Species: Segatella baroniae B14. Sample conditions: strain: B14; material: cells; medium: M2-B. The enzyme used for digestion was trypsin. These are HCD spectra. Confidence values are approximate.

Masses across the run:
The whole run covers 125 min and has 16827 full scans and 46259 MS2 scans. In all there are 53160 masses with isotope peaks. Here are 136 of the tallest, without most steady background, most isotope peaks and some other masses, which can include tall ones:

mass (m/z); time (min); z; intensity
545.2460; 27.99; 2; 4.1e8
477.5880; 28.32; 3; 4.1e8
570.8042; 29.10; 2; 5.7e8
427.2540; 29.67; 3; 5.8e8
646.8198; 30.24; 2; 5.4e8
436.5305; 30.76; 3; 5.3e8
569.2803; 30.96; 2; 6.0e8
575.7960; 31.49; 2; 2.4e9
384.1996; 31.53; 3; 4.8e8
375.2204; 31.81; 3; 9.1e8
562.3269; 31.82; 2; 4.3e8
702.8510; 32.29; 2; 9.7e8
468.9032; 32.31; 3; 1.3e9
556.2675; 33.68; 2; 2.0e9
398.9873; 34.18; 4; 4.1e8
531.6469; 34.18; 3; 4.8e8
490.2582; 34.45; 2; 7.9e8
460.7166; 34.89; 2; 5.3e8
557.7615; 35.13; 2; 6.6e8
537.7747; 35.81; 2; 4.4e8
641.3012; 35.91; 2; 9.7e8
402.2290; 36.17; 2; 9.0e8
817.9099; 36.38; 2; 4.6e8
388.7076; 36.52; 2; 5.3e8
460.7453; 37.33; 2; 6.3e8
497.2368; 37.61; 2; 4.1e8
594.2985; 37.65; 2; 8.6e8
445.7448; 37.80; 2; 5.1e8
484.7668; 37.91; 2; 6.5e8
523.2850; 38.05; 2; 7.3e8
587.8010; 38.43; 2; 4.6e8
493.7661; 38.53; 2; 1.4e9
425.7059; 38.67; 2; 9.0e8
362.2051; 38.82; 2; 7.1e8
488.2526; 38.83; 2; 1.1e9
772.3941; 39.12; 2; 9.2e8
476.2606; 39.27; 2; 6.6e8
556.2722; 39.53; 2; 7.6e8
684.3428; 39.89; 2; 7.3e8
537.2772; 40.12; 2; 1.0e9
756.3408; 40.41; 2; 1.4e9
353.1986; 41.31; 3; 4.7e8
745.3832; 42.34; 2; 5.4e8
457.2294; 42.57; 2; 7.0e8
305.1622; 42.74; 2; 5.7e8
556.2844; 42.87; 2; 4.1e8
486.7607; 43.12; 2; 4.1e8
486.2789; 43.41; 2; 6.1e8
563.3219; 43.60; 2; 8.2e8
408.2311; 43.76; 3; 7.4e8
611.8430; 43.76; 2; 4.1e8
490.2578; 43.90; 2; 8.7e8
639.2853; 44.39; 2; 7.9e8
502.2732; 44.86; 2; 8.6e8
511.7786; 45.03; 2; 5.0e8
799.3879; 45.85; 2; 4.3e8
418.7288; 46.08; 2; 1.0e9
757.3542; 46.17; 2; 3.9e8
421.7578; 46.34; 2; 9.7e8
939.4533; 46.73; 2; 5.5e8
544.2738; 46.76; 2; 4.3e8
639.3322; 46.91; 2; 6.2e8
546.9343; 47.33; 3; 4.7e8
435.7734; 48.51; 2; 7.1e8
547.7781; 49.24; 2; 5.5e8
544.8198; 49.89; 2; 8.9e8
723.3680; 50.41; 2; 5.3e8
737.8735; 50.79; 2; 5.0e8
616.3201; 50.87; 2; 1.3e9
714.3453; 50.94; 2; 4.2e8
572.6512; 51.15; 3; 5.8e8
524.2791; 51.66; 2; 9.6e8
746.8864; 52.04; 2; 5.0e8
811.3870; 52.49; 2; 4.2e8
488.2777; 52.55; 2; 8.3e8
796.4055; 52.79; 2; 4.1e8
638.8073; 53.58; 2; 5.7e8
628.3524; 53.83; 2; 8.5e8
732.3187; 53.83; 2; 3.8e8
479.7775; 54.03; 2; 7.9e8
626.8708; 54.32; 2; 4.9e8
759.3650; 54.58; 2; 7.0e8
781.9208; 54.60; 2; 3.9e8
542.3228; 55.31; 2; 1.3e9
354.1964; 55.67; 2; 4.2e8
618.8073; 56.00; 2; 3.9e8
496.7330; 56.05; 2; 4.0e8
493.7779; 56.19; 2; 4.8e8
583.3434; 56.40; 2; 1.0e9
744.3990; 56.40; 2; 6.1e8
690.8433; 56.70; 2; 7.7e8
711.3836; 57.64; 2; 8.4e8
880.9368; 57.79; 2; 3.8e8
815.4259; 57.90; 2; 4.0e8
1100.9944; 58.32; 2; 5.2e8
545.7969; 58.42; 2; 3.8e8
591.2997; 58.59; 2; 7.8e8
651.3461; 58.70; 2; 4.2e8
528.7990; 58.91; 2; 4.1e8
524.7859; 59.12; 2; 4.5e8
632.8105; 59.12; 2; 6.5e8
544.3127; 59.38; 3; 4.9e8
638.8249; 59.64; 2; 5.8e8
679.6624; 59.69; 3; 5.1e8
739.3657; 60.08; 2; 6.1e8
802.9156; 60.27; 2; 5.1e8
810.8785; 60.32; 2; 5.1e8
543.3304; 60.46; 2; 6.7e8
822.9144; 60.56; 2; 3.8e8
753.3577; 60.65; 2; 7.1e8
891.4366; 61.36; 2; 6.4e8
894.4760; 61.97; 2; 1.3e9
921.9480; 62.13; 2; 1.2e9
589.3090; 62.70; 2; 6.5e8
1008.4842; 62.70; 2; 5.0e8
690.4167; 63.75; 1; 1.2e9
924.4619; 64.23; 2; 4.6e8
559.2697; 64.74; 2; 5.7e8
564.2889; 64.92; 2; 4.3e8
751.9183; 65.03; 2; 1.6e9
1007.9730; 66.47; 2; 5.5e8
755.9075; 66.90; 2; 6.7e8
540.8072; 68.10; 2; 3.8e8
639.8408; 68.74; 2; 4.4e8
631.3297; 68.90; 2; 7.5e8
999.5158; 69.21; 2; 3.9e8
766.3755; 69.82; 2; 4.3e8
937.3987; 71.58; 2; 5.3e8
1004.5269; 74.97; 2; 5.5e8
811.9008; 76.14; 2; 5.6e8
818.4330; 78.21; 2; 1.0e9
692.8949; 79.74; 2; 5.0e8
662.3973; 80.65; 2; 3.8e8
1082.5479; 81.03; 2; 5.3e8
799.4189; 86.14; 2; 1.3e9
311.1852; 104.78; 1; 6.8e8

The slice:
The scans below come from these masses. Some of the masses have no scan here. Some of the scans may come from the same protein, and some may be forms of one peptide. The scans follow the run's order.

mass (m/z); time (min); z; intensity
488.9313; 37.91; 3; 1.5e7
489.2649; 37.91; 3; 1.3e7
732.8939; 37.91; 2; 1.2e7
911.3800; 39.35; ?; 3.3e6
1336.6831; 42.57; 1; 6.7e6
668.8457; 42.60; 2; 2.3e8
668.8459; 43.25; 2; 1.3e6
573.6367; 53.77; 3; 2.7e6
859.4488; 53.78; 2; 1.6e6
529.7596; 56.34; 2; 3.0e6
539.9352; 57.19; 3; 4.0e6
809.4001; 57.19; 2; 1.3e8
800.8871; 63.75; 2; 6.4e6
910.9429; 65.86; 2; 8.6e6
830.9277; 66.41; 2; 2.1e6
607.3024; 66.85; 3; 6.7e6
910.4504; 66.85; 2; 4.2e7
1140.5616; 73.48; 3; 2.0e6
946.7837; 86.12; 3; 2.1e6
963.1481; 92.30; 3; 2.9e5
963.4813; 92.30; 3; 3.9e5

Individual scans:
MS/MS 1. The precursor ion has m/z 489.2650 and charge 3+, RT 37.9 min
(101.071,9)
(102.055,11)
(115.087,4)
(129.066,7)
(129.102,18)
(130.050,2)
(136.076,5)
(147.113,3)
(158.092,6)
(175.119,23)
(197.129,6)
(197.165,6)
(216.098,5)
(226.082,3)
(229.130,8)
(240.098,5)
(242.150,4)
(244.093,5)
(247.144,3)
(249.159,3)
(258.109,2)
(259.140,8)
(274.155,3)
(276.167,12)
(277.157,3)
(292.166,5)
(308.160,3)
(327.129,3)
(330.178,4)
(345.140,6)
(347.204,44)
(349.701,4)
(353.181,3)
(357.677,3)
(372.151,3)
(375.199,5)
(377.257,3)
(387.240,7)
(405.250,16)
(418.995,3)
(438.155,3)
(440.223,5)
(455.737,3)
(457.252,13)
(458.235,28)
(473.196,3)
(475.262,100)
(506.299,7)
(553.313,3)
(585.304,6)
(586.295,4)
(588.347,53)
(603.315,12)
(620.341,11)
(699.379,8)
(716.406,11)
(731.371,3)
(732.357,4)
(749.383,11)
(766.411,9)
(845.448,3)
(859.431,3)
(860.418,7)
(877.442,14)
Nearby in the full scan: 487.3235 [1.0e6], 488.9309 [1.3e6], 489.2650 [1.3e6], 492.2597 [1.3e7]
Match: KYLTNEQIQATR with an M+1 precursor
Chance of being right: 0.99
Peak identities:
| m/z | ion |
|---|---|
| 475.262 | y4 |
| 588.347 | y5 |
| 347.204 | y3 |
| 458.235 | y4-NH3 |
| 175.119 | y1 |
| 405.250 | b3 |
| 877.442 | b7 |
| 457.252 | y4-H2O |
| 603.315 | b5-NH3 |
| 276.167 | y2 |
| 749.383 | b6 |
| 102.055 | Imm-E |
| 620.341 | b5 |
| 716.406 | y6 |
| 101.071 | Imm-Q |
| 229.130 | y4-H2O 2+ |
| 699.379 | y6-NH3 |
| 259.140 | y2-NH3 |
| 506.299 | b4 |
| 387.240 | b3-H2O |
| 860.418 | b7-NH3 |
| 158.092 | y1-NH3 |
| 345.140 | TNE internal |
| 136.076 | Imm-Y |
| 216.098 | TN internal |
| 244.093 | NE internal |
| 375.199 | b6 2+ |
| 292.166 | b2 |
| 240.098 | EQ-H2O internal |
| 330.178 | y3-NH3 |
| 732.357 | b6-NH3 |
| 242.150 | QI internal |
| 349.701 | y6-H2O 2+ |
| 226.082 | NE-H2O internal |
| 859.431 | b7-H2O |
| 473.196 | TNEQ internal |
| 731.371 | b6-H2O |
| 327.129 | TNE-H2O internal |
| 377.257 | a3 |
| 249.159 | YL-CO internal |
| 372.151 | NEQ internal |
| 845.448 | y7 |
| 277.157 | YL internal |
| 274.155 | b2-H2O |
| 258.109 | EQ internal |

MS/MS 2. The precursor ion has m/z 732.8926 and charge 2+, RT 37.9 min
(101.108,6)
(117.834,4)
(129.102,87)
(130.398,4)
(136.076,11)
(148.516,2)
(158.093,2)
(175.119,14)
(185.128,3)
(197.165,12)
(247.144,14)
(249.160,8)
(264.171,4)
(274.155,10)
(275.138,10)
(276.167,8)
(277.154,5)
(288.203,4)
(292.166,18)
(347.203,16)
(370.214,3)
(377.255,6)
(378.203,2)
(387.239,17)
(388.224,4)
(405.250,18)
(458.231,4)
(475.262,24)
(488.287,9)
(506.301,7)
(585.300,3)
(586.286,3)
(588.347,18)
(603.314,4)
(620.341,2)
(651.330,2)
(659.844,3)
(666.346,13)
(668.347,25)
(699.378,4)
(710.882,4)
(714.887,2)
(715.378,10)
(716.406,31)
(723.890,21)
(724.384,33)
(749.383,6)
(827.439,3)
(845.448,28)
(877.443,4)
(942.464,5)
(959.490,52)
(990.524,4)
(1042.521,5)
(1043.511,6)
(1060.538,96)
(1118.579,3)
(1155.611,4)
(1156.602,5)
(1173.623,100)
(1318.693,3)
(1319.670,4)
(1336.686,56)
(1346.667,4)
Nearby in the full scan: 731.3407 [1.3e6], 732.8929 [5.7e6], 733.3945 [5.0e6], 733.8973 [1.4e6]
Match: KYLTNEQIQATR
Chance of being right: 0.99
Peak identities:
| m/z | ion |
|---|---|
| 1173.623 | y10 |
| 1060.538 | y9 |
| 1336.686 | y11 |
| 959.490 | y8 |
| 724.384 | precursor-NH3 2+ |
| 716.406 | y6 |
| 845.448 | y7 |
| 475.262 | y4 |
| 723.890 | precursor-H2O 2+ |
| 588.347 | y5 |
| 405.250 | b3 |
| 292.166 | b2 |
| 387.239 | b3-H2O |
| 347.203 | y3 |
| 175.119 | y1 |
| 136.076 | Imm-Y |
| 275.138 | b2-NH3 |
| 274.155 | b2-H2O |
| 488.287 | b4-H2O |
| 276.167 | y2 |
| 249.160 | YL-CO internal |
| 506.301 | b4 |
| 377.255 | a3 |
| 1043.511 | y9-NH3 |
| 101.108 | a1 |
| 749.383 | b6 |
| 1042.521 | y9-H2O |
| 942.464 | y8-NH3 |
| 277.154 | YL internal |
| 1156.602 | y10-NH3 |
| 603.314 | b5-NH3 |
| 877.443 | b7 |
| 1155.611 | y10-H2O |
| 458.231 | y4-NH3 |
| 264.171 | a2 |
| 1319.670 | y11-NH3 |
| 388.224 | b3-NH3 |
| 990.524 | b8 |
| 699.378 | y6-NH3 |
| 827.439 | y7-H2O |
| 1118.579 | b9 |
| 659.844 | y11-H2O 2+ |
| 158.093 | y1-NH3 |
| 620.341 | b5 |
| 378.203 | YLT internal |

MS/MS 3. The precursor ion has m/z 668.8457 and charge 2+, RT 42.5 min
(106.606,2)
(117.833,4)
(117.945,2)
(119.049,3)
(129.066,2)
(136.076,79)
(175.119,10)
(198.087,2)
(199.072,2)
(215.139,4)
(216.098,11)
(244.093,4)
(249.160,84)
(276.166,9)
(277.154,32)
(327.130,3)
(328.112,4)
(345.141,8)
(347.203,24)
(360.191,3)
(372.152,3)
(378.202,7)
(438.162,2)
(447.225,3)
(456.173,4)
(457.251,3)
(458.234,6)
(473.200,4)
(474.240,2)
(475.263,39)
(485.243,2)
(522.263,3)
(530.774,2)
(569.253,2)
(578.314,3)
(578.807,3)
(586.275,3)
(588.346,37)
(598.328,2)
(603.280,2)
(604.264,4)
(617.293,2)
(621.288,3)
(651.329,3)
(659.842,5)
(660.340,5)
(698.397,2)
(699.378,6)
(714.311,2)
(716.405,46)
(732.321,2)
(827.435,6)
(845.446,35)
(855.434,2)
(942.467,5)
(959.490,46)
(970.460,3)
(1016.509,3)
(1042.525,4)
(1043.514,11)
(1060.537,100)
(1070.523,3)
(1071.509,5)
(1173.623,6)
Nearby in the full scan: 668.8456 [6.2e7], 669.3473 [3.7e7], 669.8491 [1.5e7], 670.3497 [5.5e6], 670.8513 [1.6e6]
Against scan 2, the neutral mass is about 128.09 Da lighter. Recurring here: that scan's y3, y4, y5, y6, y7, y8, y9 and y10. Shifted by that mass: that scan's b3 to 277.154 (b2 here), b4 to 378.202 (b3 here), b6 to 621.288 (b5 here).
Match: YLTNEQIQATR
Chance of being right: 0.99
Peak identities:
| m/z | ion |
|---|---|
| 1060.537 | y9 |
| 249.160 | a2 |
| 136.076 | Imm-Y |
| 959.490 | y8 |
| 716.405 | y6 |
| 475.263 | y4 |
| 588.346 | y5 |
| 845.446 | y7 |
| 277.154 | b2 |
| 347.203 | y3 |
| 1043.514 | b9-H2O |
| 216.098 | TN internal |
| 175.119 | y1 |
| 276.166 | y2 |
| 345.141 | TNE internal |
| 378.202 | b3 |
| 1173.623 | y10 |
| 458.234 | y4-NH3 |
| 699.378 | y6-NH3 |
| 827.435 | y7-H2O |
| 660.340 | precursor-NH3 2+ |
| 659.842 | precursor-H2O 2+ |
| 942.467 | y8-NH3 |
| 473.200 | TNEQ internal |
| 1042.525 | y9-H2O |
| 244.093 | NE internal |
| 215.139 | LT internal |
| 604.264 | b5-NH3 |
| 372.152 | NEQ internal |
| 360.191 | b3-H2O |
| 327.130 | TNE-H2O internal |
| 578.807 | y10-NH3 2+ |
| 621.288 | b5 |
| 457.251 | y4-H2O |
| 578.314 | y10-H2O 2+ |
| 522.263 | y9-NH3 2+ |
| 732.321 | b6-NH3 |
| 698.397 | y6-H2O |
| 198.087 | TN-H2O internal |
| 603.280 | b5-H2O |
| 530.774 | y9 2+ |

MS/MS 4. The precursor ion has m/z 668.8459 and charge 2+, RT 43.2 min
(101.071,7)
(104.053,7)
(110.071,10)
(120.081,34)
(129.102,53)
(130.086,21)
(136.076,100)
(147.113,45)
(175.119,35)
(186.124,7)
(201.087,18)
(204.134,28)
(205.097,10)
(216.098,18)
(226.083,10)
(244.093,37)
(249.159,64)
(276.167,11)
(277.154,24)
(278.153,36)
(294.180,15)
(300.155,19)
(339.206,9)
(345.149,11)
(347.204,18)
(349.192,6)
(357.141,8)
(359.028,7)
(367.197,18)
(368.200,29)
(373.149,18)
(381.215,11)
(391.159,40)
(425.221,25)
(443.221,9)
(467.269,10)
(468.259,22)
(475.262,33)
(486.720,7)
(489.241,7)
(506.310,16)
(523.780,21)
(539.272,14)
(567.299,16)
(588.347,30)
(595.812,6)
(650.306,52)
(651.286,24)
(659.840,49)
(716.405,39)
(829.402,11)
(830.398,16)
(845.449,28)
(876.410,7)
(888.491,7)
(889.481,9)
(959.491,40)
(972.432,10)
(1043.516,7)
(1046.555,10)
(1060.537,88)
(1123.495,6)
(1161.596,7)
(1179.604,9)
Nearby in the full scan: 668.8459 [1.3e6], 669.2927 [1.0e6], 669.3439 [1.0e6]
Same precursor as scan 3. Recurring here: that scan's y2, y3, y4, y5, y6, y7, y8 and y9.
Match: YLTNEQIQATR
Chance of being right: 0.99
Peak identities:
| m/z | ion |
|---|---|
| 136.076 | Imm-Y |
| 1060.537 | y9 |
| 249.159 | a2 |
| 659.840 | precursor-H2O 2+ |
| 959.491 | y8 |
| 716.405 | y6 |
| 175.119 | y1 |
| 475.262 | y4 |
| 588.347 | y5 |
| 845.449 | y7 |
| 277.154 | b2 |
| 347.204 | y3 |
| 276.167 | y2 |
| 1043.516 | b9-H2O |
| 101.071 | Imm-Q |

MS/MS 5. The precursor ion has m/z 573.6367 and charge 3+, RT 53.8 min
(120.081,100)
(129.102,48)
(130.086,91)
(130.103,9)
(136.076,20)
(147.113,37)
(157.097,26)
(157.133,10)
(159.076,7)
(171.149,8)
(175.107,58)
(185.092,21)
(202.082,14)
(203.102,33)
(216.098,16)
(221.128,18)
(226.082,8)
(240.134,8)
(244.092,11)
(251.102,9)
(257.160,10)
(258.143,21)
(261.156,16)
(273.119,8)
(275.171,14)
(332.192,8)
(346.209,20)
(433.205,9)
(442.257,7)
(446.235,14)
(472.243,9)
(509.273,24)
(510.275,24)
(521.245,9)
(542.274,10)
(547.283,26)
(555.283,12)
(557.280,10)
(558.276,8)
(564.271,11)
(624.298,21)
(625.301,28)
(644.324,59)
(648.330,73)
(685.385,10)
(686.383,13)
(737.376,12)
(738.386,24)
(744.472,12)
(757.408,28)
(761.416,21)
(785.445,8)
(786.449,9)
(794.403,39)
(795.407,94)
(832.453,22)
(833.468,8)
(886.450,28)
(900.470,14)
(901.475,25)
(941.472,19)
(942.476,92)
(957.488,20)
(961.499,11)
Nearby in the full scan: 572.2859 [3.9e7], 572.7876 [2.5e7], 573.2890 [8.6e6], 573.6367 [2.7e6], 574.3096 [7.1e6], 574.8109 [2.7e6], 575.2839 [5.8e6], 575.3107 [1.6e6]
Match: KEDVTAIEAITTNANK with an M+1 precursor
Chance of being right: 0.99
Peak identities:
| m/z | ion |
|---|---|
| 795.407 | y15 2+ |
| 130.086 | y1-NH3 |
| 648.330 | y6 |
| 644.324 | b6 |
| 129.102 | y1-H2O |
| 147.113 | y1 |
| 886.450 | b8 |
| 757.408 | b7 |
| 547.283 | y5 |
| 832.453 | y8 |
| 258.143 | b2 |
| 761.416 | y7 |
| 957.488 | b9 |
| 261.156 | y2 |
| 446.235 | y4 |
| 555.283 | b5-H2O |
| 961.499 | y9 |
| 472.243 | b4 |
| 240.134 | b2-H2O |
| 332.192 | y3 |

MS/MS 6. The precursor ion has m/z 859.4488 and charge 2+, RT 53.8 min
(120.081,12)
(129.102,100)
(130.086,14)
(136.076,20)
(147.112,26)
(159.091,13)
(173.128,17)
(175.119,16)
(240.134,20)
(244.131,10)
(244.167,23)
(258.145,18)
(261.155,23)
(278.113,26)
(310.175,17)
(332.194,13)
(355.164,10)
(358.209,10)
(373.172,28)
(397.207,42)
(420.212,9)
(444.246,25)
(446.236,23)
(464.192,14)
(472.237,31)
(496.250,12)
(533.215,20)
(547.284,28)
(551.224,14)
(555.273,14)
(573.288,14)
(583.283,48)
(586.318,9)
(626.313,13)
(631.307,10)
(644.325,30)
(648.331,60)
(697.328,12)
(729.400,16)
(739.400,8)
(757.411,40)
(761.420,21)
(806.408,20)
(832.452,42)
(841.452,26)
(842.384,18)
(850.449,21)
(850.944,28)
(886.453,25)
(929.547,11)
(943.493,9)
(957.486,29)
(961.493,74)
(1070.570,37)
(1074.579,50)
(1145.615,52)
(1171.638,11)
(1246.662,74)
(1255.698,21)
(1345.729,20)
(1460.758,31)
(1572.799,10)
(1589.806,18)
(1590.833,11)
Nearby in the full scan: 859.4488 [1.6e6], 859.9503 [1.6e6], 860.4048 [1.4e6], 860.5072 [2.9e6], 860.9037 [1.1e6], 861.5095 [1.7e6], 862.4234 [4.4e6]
Match: KEDVTAIEAITTNANK
Chance of being right: 0.99
Peak identities:
| m/z | ion |
|---|---|
| 129.102 | y1-H2O |
| 1246.662 | y12 |
| 961.493 | y9 |
| 648.331 | y6 |
| 1145.615 | y11 |
| 1074.579 | y10 |
| 832.452 | y8 |
| 757.411 | b7 |
| 1070.570 | b10 |
| 1460.758 | y14 |
| 472.237 | b4 |
| 644.325 | b6 |
| 957.486 | b9 |
| 850.944 | precursor-NH3 2+ |
| 547.284 | y5 |
| 373.172 | b3 |
| 147.112 | y1 |
| 444.246 | a4 |
| 886.453 | b8 |
| 261.155 | y2 |
| 446.236 | y4 |
| 761.420 | y7 |
| 850.449 | precursor-H2O 2+ |
| 240.134 | b2-H2O |
| 1345.729 | y13 |
| 258.145 | b2 |
| 1589.806 | y15 |
| 573.288 | b5 |
| 555.273 | b5-H2O |
| 130.086 | y1-NH3 |
| 626.313 | b6-H2O |
| 332.194 | y3 |
| 631.307 | y6-NH3 |
| 355.164 | b3-H2O |
| 244.131 | y2-NH3 |
| 943.493 | y9-H2O |
| 586.318 | b11 2+ |
| 739.400 | b7-H2O |

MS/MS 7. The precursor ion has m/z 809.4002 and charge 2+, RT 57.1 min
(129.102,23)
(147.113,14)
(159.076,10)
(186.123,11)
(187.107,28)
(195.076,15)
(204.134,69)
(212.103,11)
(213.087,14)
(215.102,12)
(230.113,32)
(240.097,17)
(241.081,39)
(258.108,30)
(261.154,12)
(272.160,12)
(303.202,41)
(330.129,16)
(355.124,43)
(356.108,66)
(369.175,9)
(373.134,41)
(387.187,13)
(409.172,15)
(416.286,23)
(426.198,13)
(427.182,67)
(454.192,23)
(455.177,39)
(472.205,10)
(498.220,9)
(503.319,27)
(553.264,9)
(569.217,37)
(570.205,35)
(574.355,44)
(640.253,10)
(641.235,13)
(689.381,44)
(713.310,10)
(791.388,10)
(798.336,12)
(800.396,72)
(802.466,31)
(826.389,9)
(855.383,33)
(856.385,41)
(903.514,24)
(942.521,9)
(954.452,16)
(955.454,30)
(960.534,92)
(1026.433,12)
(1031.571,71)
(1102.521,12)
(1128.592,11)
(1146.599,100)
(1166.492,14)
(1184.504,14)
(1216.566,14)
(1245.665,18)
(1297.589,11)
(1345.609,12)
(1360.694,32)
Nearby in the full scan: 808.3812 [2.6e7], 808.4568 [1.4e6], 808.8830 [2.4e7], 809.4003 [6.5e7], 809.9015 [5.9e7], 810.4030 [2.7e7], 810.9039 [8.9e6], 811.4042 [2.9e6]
Match: QEDVDAGTIDASLVGK
Chance of being right: 0.99
Peak identities:
| m/z | ion |
|---|---|
| 1146.599 | y12 |
| 960.534 | y10 |
| 800.396 | precursor-H2O 2+ |
| 1031.571 | y11 |
| 204.134 | y2 |
| 356.108 | b3-NH3 |
| 689.381 | y7 |
| 574.355 | y6 |
| 355.124 | b3-H2O |
| 303.202 | y3 |
| 373.134 | b3 |
| 455.177 | b4-NH3 |
| 241.081 | b2-NH3 |
| 569.217 | b5-H2O |
| 570.205 | b5-NH3 |
| 1360.694 | y14 |
| 230.113 | a2 |
| 802.466 | y8 |
| 258.108 | b2 |
| 187.107 | y2-NH3 |
| 503.319 | y5 |
| 903.514 | y9 |
| 454.192 | b4-H2O |
| 129.102 | y1-H2O |
| 416.286 | y4 |
| 1245.665 | y13 |
| 240.097 | b2-H2O |
| 330.129 | DVD internal |
| 147.113 | y1 |
| 1184.504 | b12-H2O |
| 387.187 | GTID internal |
| 641.235 | b6-NH3 |
| 215.102 | DV internal |
| 1026.433 | b10-H2O |
| 1128.592 | y12-H2O |
| 186.123 | y2-H2O |
| 1297.589 | b13-H2O |
| 472.205 | b4 |
| 640.253 | b6-H2O |
| 942.521 | y10-H2O |
Likely co-fragmented peptide: SAIENFVGSSAYENK (2+, m/z 808.38): b2 159.076, y2 261.154, b3 272.160, y4 553.264, y8 855.383, y9 954.452

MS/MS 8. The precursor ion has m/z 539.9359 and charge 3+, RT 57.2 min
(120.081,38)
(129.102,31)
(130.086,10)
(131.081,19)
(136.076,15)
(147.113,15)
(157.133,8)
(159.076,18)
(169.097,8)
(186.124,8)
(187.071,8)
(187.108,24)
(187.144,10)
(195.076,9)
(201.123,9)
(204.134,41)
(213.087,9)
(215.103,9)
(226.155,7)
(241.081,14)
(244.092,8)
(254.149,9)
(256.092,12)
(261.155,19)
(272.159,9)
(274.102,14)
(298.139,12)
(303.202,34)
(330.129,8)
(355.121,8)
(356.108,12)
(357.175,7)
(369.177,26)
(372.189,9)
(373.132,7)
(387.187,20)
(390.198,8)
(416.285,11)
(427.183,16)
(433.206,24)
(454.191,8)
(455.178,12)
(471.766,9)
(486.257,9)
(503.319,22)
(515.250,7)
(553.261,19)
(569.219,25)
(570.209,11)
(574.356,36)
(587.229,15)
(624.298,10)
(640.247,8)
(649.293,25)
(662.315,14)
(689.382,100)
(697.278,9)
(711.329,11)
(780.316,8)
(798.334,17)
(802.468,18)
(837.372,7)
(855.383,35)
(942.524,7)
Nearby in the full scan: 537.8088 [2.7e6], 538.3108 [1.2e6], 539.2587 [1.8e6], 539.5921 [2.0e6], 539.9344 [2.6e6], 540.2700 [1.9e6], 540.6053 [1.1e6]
The same neutral mass as scan 7, at another charge and at about the same time. Shared peaks include scan 7's y1, y2, y3, y4, y5, y6, y7 and y8.
Match: QEDVDAGTIDASLVGK
Chance of being right: 0.99
Peak identities:
| m/z | ion |
|---|---|
| 689.382 | y7 |
| 204.134 | y2 |
| 574.356 | y6 |
| 303.202 | y3 |
| 129.102 | y1-H2O |
| 569.219 | b5-H2O |
| 187.108 | y2-NH3 |
| 503.319 | y5 |
| 387.187 | GTID internal |
| 802.468 | y8 |
| 587.229 | b5 |
| 147.113 | y1 |
| 241.081 | b2-NH3 |
| 274.102 | DAS internal |
| 256.092 | DAS-H2O internal |
| 356.108 | b3-NH3 |
| 455.178 | b4-NH3 |
| 570.209 | b5-NH3 |
| 416.285 | y4 |
| 130.086 | y1-NH3 |
| 697.278 | b7-H2O |
| 201.123 | SL internal |
| 215.103 | DV internal |
| 471.766 | y10-H2O 2+ |
| 330.129 | DVD internal |
| 186.124 | y2-H2O |
| 454.191 | b4-H2O |
| 244.092 | DAG internal |
| 355.121 | b3-H2O |
| 187.071 | DA internal |
| 373.132 | b3 |
| 942.524 | y10-H2O |
Likely co-fragmented peptide: SAIENFVGSSAYENK (3+, m/z 539.26): b2 159.076, y2 261.155, b3 272.159, y3 390.198, y4 553.261, y5 624.298, b6 662.315, y6 711.329, y8 855.383

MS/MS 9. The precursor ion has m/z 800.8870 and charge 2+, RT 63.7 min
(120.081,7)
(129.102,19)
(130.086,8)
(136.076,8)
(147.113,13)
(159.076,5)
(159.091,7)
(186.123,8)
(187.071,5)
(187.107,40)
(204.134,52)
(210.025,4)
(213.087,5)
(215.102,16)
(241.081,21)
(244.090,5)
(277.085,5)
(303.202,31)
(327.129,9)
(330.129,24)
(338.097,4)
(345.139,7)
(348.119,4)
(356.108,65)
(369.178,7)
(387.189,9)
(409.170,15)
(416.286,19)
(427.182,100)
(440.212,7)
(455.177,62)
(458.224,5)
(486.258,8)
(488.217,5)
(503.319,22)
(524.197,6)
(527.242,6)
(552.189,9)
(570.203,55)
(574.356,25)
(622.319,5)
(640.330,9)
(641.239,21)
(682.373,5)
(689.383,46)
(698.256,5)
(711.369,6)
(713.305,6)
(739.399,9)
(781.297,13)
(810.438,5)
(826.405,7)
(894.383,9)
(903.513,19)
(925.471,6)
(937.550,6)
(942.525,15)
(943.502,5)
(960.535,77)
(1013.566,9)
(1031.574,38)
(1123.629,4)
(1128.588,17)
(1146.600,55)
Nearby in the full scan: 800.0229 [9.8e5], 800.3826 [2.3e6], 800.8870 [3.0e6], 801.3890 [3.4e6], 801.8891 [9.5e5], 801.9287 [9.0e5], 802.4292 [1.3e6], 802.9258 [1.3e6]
Compared with scan 7, this peptide measures about 17.03 Da lighter. Recurring here: scan 7's y4, y5, y6, y7, y9, y10, y11 and y12. Moved by the same mass: that scan's b2 to 241.081, b3 to 356.108, b4 to 455.177.
Match: (pyro)-QEDVDAGTIDASLVGK
Chance of being right: 0.99
Peak identities:
| m/z | ion |
|---|---|
| 427.182 | a4 |
| 960.535 | y10 |
| 356.108 | b3 |
| 455.177 | b4 |
| 570.203 | b5 |
| 1146.600 | y12 |
| 204.134 | y2 |
| 689.383 | y7 |
| 187.107 | y2-NH3 |
| 1031.574 | y11 |
| 303.202 | y3 |
| 574.356 | y6 |
| 330.129 | DVD internal |
| 503.319 | y5 |
| 241.081 | b2 |
| 641.239 | b6 |
| 129.102 | y1-H2O |
| 416.286 | y4 |
| 903.513 | y9 |
| 1128.588 | y12-H2O |
| 215.102 | DV internal |
| 942.525 | y10-H2O |
| 147.113 | y1 |
| 781.297 | b8-H2O |
| 894.383 | b9-H2O |
| 1013.566 | y11-H2O |
| 387.189 | GTID internal |
| 552.189 | b5-H2O |
| 130.086 | y1-NH3 |
| 186.123 | y2-H2O |
| 345.139 | DAGT internal |
| 698.256 | b7 |
| 213.087 | a2 |
| 187.071 | DA internal |
| 159.076 | GT internal |
| 943.502 | y10-NH3 |
| 244.090 | DAG internal |
| 338.097 | b3-H2O |

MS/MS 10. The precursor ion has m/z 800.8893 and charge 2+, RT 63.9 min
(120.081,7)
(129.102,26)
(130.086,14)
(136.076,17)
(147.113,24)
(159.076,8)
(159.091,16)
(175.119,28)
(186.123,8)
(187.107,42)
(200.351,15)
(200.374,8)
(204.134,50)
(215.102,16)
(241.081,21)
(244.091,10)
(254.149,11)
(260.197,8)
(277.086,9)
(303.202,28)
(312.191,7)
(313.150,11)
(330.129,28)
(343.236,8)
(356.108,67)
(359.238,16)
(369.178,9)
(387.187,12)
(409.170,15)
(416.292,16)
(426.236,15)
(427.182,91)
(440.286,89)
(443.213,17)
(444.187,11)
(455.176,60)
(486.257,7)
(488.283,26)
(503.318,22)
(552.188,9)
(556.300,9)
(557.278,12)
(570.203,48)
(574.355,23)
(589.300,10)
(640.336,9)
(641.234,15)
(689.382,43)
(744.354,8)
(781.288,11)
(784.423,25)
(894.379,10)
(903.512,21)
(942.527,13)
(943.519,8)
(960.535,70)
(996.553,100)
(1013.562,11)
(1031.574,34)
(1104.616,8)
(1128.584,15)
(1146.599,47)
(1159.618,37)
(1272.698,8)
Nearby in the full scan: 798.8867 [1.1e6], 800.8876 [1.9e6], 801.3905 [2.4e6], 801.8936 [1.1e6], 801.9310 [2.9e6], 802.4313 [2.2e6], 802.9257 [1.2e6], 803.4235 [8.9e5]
Same precursor as scan 9 and at about the same time. Shared peaks include that scan's y3, y5, y6, y7, y9, y10, y11 and y12.
Match: (pyro)-QEDVDAGTIDASLVGK
Chance of being right: 0.99
Peak identities:
| m/z | ion |
|---|---|
| 427.182 | a4 |
| 960.535 | y10 |
| 356.108 | b3 |
| 455.176 | b4 |
| 204.134 | y2 |
| 570.203 | b5 |
| 1146.599 | y12 |
| 689.382 | y7 |
| 187.107 | y2-NH3 |
| 1031.574 | y11 |
| 303.202 | y3 |
| 330.129 | DVD internal |
| 129.102 | y1-H2O |
| 147.113 | y1 |
| 574.355 | y6 |
| 503.318 | y5 |
| 903.512 | y9 |
| 241.081 | b2 |
| 215.102 | DV internal |
| 641.234 | b6 |
| 1128.584 | y12-H2O |
| 130.086 | y1-NH3 |
| 942.527 | y10-H2O |
| 387.187 | GTID internal |
| 1013.562 | y11-H2O |
| 894.379 | b9-H2O |
| 244.091 | DAG internal |
| 552.188 | b5-H2O |
| 186.123 | y2-H2O |
| 159.076 | GT internal |

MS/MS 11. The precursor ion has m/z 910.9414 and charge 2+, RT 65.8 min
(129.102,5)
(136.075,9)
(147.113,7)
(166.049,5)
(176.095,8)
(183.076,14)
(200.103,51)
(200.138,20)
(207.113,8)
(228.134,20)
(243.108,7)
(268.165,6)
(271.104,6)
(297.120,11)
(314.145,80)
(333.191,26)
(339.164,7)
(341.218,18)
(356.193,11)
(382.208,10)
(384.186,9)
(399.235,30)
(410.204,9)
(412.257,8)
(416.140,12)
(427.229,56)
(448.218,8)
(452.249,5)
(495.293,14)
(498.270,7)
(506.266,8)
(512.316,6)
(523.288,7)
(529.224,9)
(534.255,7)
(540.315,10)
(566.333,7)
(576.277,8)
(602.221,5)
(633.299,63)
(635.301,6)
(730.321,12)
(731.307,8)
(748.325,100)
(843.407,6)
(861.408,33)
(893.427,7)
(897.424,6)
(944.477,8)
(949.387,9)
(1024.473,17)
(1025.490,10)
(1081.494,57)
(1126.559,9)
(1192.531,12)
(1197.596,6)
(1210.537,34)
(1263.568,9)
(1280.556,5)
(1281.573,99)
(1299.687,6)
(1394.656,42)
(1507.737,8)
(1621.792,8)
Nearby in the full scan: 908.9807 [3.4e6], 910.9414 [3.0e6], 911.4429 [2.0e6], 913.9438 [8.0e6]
Match: AQNLIAEGYIN(deam)GQDWK
Chance of being right: 0.99
Peak identities:
| m/z | ion |
|---|---|
| 748.325 | y6 |
| 1281.573 | y11 |
| 314.145 | b3 |
| 633.299 | y5 |
| 1081.494 | y9 |
| 427.229 | b4 |
| 200.103 | b2 |
| 1394.656 | y12 |
| 1210.537 | y10 |
| 861.408 | y7 |
| 399.235 | a4 |
| 333.191 | y2 |
| 200.138 | NL-CO internal |
| 228.134 | NL internal |
| 341.218 | NLI internal |
| 1024.473 | y8 |
| 183.076 | b2-NH3 |
| 1192.531 | y10-H2O |
| 416.140 | N(deam)GQD internal |
| 730.321 | y6-H2O |
| 356.193 | QNL internal |
| 297.120 | b3-NH3 |
| 540.315 | b5 |
| 136.075 | Imm-Y |
| 410.204 | b4-NH3 |
| 1263.568 | y11-H2O |
| 1621.792 | y14 |
| 448.218 | y3 |
| 1507.737 | y13 |
| 412.257 | NLIA internal |
| 576.277 | y4 |
| 147.113 | y1 |
| 523.288 | b5-NH3 |
| 243.108 | QN internal |
| 512.316 | a5 |
| 129.102 | y1-H2O |

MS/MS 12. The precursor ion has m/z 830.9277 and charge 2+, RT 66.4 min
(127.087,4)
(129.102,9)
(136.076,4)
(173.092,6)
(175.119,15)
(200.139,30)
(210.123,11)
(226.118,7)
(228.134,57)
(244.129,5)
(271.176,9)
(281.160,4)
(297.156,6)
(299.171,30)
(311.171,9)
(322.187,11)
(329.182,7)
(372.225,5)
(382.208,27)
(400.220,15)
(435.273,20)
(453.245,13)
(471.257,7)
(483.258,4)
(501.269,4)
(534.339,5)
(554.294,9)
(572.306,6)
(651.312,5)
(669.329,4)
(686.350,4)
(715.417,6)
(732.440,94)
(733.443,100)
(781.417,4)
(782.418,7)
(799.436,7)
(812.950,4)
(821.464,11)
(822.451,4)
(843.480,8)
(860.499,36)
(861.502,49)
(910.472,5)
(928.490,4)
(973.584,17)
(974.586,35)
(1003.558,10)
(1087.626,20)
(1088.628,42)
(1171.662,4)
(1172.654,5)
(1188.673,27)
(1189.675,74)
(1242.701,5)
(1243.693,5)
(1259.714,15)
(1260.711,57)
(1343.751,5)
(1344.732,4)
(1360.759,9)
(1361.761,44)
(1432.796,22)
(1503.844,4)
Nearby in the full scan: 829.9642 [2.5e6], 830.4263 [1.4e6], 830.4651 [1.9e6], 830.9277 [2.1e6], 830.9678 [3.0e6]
Match: VWNADAPIYNLAGQK with an M+1 precursor
Chance of being right: 0.60
Peak identities:
| m/z | ion |
|---|---|
| 1003.558 | y9 |
| 129.102 | y1-H2O |
| 136.076 | Imm-Y |

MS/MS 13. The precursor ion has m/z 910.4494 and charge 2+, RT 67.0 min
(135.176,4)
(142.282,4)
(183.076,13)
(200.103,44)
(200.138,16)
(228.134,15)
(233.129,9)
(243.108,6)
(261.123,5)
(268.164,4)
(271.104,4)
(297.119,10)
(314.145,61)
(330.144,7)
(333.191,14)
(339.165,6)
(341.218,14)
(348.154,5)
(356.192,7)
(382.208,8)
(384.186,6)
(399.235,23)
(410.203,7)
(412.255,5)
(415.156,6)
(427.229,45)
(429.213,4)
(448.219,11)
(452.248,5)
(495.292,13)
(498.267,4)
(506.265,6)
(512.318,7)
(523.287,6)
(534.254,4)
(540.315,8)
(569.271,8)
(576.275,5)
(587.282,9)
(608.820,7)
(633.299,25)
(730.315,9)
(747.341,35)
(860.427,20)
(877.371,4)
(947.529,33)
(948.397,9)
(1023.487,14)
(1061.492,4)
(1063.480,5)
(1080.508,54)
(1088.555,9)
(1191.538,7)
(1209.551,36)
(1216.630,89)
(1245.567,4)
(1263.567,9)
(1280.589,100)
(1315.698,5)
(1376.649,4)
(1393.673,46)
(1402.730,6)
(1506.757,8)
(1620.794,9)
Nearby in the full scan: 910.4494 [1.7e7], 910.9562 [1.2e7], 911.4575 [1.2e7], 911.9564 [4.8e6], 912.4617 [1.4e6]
Against scan 11, the neutral mass is about 0.98 Da lighter. The peaks in common include scan 11's b2, b3, b4, b5, y2, y3, y4 and y5. Shifted by that mass: that scan's y6 to 747.341, y7 to 860.427, y8 to 1023.487, y9 to 1080.508, y10 to 1209.551.
Match: AQNLIAEGYINGQDWK
Chance of being right: 0.99
Peak identities:
| m/z | ion |
|---|---|
| 1280.589 | y11 |
| 314.145 | b3 |
| 1080.508 | y9 |
| 1393.673 | y12 |
| 427.229 | b4 |
| 200.103 | b2 |
| 1209.551 | y10 |
| 747.341 | y6 |
| 633.299 | y5 |
| 399.235 | a4 |
| 860.427 | y7 |
| 200.138 | NL-CO internal |
| 228.134 | NL internal |
| 333.191 | y2 |
| 1023.487 | y8 |
| 341.218 | NLI internal |
| 183.076 | b2-NH3 |
| 448.219 | y3 |
| 297.119 | b3-NH3 |
| 1620.794 | y14 |
| 1263.567 | y11-NH3 |
| 730.315 | y6-NH3 |
| 540.315 | b5 |
| 1506.757 | y13 |
| 356.192 | QNL internal |
| 1191.538 | y10-H2O |
| 410.203 | b4-NH3 |
| 512.318 | a5 |
| 523.287 | b5-NH3 |
| 415.156 | NGQD internal |
| 243.108 | QN internal |
| 412.255 | NLIA internal |
| 1063.480 | y9-NH3 |
| 576.275 | y4 |
| 1376.649 | y12-NH3 |
Likely co-fragmented peptide: GTPYSVPGDPTSQVLFR (2+, m/z 910.96): y8 947.529, y11 1216.630, y12 1315.698, y13 1402.730

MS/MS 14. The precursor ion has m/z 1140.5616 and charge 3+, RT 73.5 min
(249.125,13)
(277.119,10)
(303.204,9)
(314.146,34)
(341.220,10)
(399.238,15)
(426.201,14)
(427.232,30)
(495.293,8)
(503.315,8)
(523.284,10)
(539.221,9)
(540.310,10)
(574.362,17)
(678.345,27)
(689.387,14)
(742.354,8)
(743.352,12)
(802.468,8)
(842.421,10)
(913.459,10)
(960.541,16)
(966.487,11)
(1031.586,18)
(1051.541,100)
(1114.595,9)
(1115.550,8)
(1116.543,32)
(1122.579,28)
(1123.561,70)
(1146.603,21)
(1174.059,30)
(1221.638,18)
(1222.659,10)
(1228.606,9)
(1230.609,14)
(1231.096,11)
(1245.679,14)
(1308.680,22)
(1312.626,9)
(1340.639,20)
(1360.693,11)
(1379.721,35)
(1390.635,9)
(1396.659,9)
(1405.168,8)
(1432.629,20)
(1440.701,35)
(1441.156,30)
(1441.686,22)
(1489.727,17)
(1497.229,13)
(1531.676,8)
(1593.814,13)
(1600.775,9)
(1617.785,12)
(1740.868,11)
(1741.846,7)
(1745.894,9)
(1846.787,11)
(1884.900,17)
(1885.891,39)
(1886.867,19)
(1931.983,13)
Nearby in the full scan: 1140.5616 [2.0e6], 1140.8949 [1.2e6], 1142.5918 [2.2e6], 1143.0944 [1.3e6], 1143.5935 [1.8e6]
Against scan 11, the neutral mass is about 1598.79 Da heavier. Recurring here: scan 11's b3, b4 and b5. Moved by the same mass: that scan's y1 to 1745.894 (y17 here), y2 to 1931.983 (y18 here).
Match: AQNLIAEGYIN(deam)GQDWKQEDVDAGTIDASLVGK
Chance of being right: 0.98
Peak identities:
| m/z | ion |
|---|---|
| 1440.701 | y27 2+ |
| 314.146 | b3 |
| 1116.543 | y21 2+ |
| 427.232 | b4 |
| 1174.059 | y22 2+ |
| 1146.603 | y12 |
| 1340.639 | y25 2+ |
| 1031.586 | y11 |
| 574.362 | y6 |
| 1489.727 | y15 |
| 960.541 | y10 |
| 399.238 | a4 |
| 1230.609 | y23 2+ |
| 1245.679 | y13 |
| 689.387 | y7 |
| 1497.229 | y28 2+ |
| 1931.983 | y18 |
| 1617.785 | y16 |
| 1360.693 | y14 |
| 966.487 | y18 2+ |
| 341.220 | NLI internal |
| 540.310 | b5 |
| 523.284 | b5-NH3 |
| 1745.894 | y17 |
| 1396.659 | y26-NH3 2+ |
| 303.204 | y3 |
| 1228.606 | b12-NH3 |
| 1600.775 | y16-NH3 |
| 1405.168 | y26 2+ |
| 802.468 | y8 |
| 503.315 | y5 |

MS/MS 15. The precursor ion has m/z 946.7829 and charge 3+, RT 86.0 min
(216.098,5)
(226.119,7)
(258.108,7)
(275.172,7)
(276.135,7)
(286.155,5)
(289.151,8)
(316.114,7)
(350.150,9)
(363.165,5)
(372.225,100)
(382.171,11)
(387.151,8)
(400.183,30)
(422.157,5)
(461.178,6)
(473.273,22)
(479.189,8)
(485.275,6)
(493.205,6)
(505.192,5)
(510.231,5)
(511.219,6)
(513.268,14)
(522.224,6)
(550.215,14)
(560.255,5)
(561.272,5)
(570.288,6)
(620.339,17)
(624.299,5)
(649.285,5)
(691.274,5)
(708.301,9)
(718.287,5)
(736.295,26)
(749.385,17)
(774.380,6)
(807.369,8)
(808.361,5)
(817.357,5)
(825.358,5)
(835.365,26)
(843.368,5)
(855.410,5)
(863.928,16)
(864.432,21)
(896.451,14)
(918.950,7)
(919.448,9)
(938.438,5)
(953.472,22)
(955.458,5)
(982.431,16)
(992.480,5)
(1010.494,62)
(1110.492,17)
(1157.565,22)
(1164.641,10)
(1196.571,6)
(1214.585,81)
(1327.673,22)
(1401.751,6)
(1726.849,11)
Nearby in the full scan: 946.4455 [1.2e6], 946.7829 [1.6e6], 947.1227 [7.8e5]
Match: AGEEYWVFQPSSQIGFGGFEFTPGAK with an M+2 precursor
Chance of being right: 0.99
Peak identities:
| m/z | ion |
|---|---|
| 372.225 | y4 |
| 1214.585 | y12 |
| 1010.494 | y10 |
| 400.183 | QPSS internal |
| 736.295 | b6 |
| 835.365 | b7 |
| 953.472 | y9 |
| 1157.565 | y11 |
| 473.273 | y5 |
| 1327.673 | y13 |
| 864.432 | y17 2+ isotope |
| 1110.492 | b9 |
| 749.385 | y7 |
| 620.339 | y6 |
| 863.928 | y17 2+ |
| 982.431 | b8 |
| 550.215 | b5 |
| 513.268 | PSSQI internal |
| 896.451 | y8 |
| 1726.849 | y17 |
| 919.448 | y18-NH3 2+ |
| 708.301 | a6 |
| 350.150 | YW internal |
| 387.151 | b4 |
| 807.369 | a7 |
| 316.114 | GEE internal |
| 918.950 | y18-H2O 2+ |
| 276.135 | FQ internal |
| 258.108 | b3 |
| 275.172 | y3 |
| 226.119 | QP internal |
| 522.224 | a5 |
| 1196.571 | y12-H2O |
| 570.288 | PSSQIG internal |
| 992.480 | y10-H2O |
| 718.287 | b6-H2O |
| 216.098 | SQ internal |
| 855.410 | y17-NH3 2+ |
| 817.357 | b7-H2O |
| 422.157 | EEY internal |
| 286.155 | WV internal |

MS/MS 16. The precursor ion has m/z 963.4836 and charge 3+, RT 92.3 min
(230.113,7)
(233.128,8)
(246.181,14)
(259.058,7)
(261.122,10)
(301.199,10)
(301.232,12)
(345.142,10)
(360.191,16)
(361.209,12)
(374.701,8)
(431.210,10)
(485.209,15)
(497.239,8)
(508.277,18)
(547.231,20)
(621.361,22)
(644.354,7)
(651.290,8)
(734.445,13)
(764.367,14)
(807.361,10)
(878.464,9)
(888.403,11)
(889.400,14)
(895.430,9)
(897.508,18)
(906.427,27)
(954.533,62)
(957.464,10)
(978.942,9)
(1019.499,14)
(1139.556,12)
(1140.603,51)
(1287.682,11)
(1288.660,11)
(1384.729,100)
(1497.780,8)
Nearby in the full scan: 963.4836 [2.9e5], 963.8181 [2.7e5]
Match: TTQTDPYVIGQGNQPFWGYLLFDVK with an M+1 precursor
Chance of being right: 0.95
Peak identities:
| m/z | ion |
|---|---|
| 1384.729 | y11 |
| 954.533 | y8 |
| 1140.603 | y9 |
| 906.427 | b8 |
| 621.361 | y5 |
| 547.231 | b5 |
| 897.508 | y7 |
| 508.277 | y4 |
| 360.191 | PYV internal |
| 1019.499 | b9 |
| 246.181 | y2 |
| 889.400 | b8-NH3 |
| 734.445 | y6 |
| 361.209 | y3 |
| 888.403 | b8-H2O |
| 1287.682 | y10 |
| 431.210 | PFW internal |
| 261.122 | PY internal |
| 957.464 | precursor-NH3 3+ |
| 807.361 | b7 |
| 345.142 | QTD internal |
| 233.128 | PY-CO internal |
| 651.290 | PFWGY internal |
| 644.354 | y10 2+ |
| 230.113 | TQ internal |

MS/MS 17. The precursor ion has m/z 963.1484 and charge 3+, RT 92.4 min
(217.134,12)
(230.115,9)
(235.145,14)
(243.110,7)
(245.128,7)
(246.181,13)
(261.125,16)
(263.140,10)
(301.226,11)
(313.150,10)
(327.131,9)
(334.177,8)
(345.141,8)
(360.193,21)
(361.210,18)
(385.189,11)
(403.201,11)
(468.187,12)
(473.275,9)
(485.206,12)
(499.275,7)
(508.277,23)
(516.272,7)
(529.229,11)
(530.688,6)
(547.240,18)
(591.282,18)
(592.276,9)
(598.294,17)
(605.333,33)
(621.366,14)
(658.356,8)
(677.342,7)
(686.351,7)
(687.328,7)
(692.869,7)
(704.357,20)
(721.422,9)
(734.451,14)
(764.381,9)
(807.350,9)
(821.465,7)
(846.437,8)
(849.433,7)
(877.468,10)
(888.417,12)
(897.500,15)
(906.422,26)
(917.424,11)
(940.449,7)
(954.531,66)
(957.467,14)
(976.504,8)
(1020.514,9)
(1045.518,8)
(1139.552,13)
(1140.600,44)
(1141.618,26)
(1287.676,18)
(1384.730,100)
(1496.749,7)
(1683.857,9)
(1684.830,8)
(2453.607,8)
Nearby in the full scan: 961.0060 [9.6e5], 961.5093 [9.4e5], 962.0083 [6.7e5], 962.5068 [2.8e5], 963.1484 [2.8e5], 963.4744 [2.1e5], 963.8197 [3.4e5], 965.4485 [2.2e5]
Match: TTQTDPYVIGQGNQPFWGYLLFDVK
Chance of being right: 0.99
Peak identities:
| m/z | ion |
|---|---|
| 1384.730 | y11 |
| 954.531 | y8 |
| 1140.600 | y9 |
| 906.422 | b8 |
| 508.277 | y4 |
| 360.193 | PYV internal |
| 547.240 | b5 |
| 361.210 | y3 |
| 1287.676 | y10 |
| 261.125 | PY internal |
| 897.500 | y7 |
| 957.467 | precursor-NH3 3+ |
| 235.145 | YV-CO internal |
| 621.366 | y5 |
| 734.451 | y6 |
| 246.181 | y2 |
| 888.417 | b8-H2O |
| 217.134 | PF-CO internal |
| 529.229 | b5-H2O |
| 263.140 | YV internal |
| 313.150 | b3-H2O |
| 473.275 | PYVI internal |
| 1683.857 | y14 |
| 230.115 | TQ internal |
| 327.131 | QTD-H2O internal |
| 807.350 | b7 |
| 764.381 | PFWGYL internal |
| 334.177 | GYL internal |
| 345.141 | QTD internal |
| 658.356 | PYVIGQ internal |
| 692.869 | y11 2+ |
| 243.110 | NQ internal |
| 245.128 | PF internal |

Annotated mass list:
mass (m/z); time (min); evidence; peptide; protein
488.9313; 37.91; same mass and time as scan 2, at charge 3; KYLTNEQIQATR; Uncharacterized protein (D8DW11)
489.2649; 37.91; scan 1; KYLTNEQIQATR with an M+1 precursor; Uncharacterized protein (D8DW11)
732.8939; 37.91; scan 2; KYLTNEQIQATR; Uncharacterized protein (D8DW11)
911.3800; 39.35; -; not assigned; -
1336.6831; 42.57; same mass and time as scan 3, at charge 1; YLTNEQIQATR; Uncharacterized protein (D8DW11)
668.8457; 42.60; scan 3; YLTNEQIQATR; Uncharacterized protein (D8DW11)
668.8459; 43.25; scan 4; YLTNEQIQATR; Uncharacterized protein (D8DW11)
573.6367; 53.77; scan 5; KEDVTAIEAITTNANK with an M+1 precursor; Uncharacterized protein (D8DW11)
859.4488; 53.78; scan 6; KEDVTAIEAITTNANK; Uncharacterized protein (D8DW11)
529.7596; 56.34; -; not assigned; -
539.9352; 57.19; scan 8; QEDVDAGTIDASLVGK; Uncharacterized protein (D8DW11)
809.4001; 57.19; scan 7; QEDVDAGTIDASLVGK; Uncharacterized protein (D8DW11)
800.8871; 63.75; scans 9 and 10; (pyro)-QEDVDAGTIDASLVGK; Uncharacterized protein (D8DW11)
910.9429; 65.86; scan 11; AQNLIAEGYIN(deam)GQDWK; Uncharacterized protein (D8DW11)
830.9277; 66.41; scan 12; VWNADAPIYNLAGQK with an M+1 precursor (uncertain); Uncharacterized protein (D8DW11), if the peptide is right
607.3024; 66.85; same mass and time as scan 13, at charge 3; AQNLIAEGYINGQDWK; Uncharacterized protein (D8DW11)
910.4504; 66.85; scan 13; AQNLIAEGYINGQDWK; Uncharacterized protein (D8DW11)
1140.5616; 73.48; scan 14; AQNLIAEGYIN(deam)GQDWKQEDVDAGTIDASLVGK; Uncharacterized protein (D8DW11)
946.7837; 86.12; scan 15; AGEEYWVFQPSSQIGFGGFEFTPGAK with an M+2 precursor; Uncharacterized protein (D8DW11)
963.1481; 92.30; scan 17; TTQTDPYVIGQGNQPFWGYLLFDVK; Uncharacterized protein (D8DW11)
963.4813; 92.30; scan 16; TTQTDPYVIGQGNQPFWGYLLFDVK with an M+1 precursor; Uncharacterized protein (D8DW11)

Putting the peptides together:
- Scans 1, 2, 3, 4, 5, 6, 7, 8, 9, 10, 11, 13, 14, 15, 16 and 17: 8 peptides of Uncharacterized protein (PBR_1732, D8DW11, Segatella baroniae). These scans cover residues 231-262 and 264-342 of its 376 residues. Scan 12 may belong here too.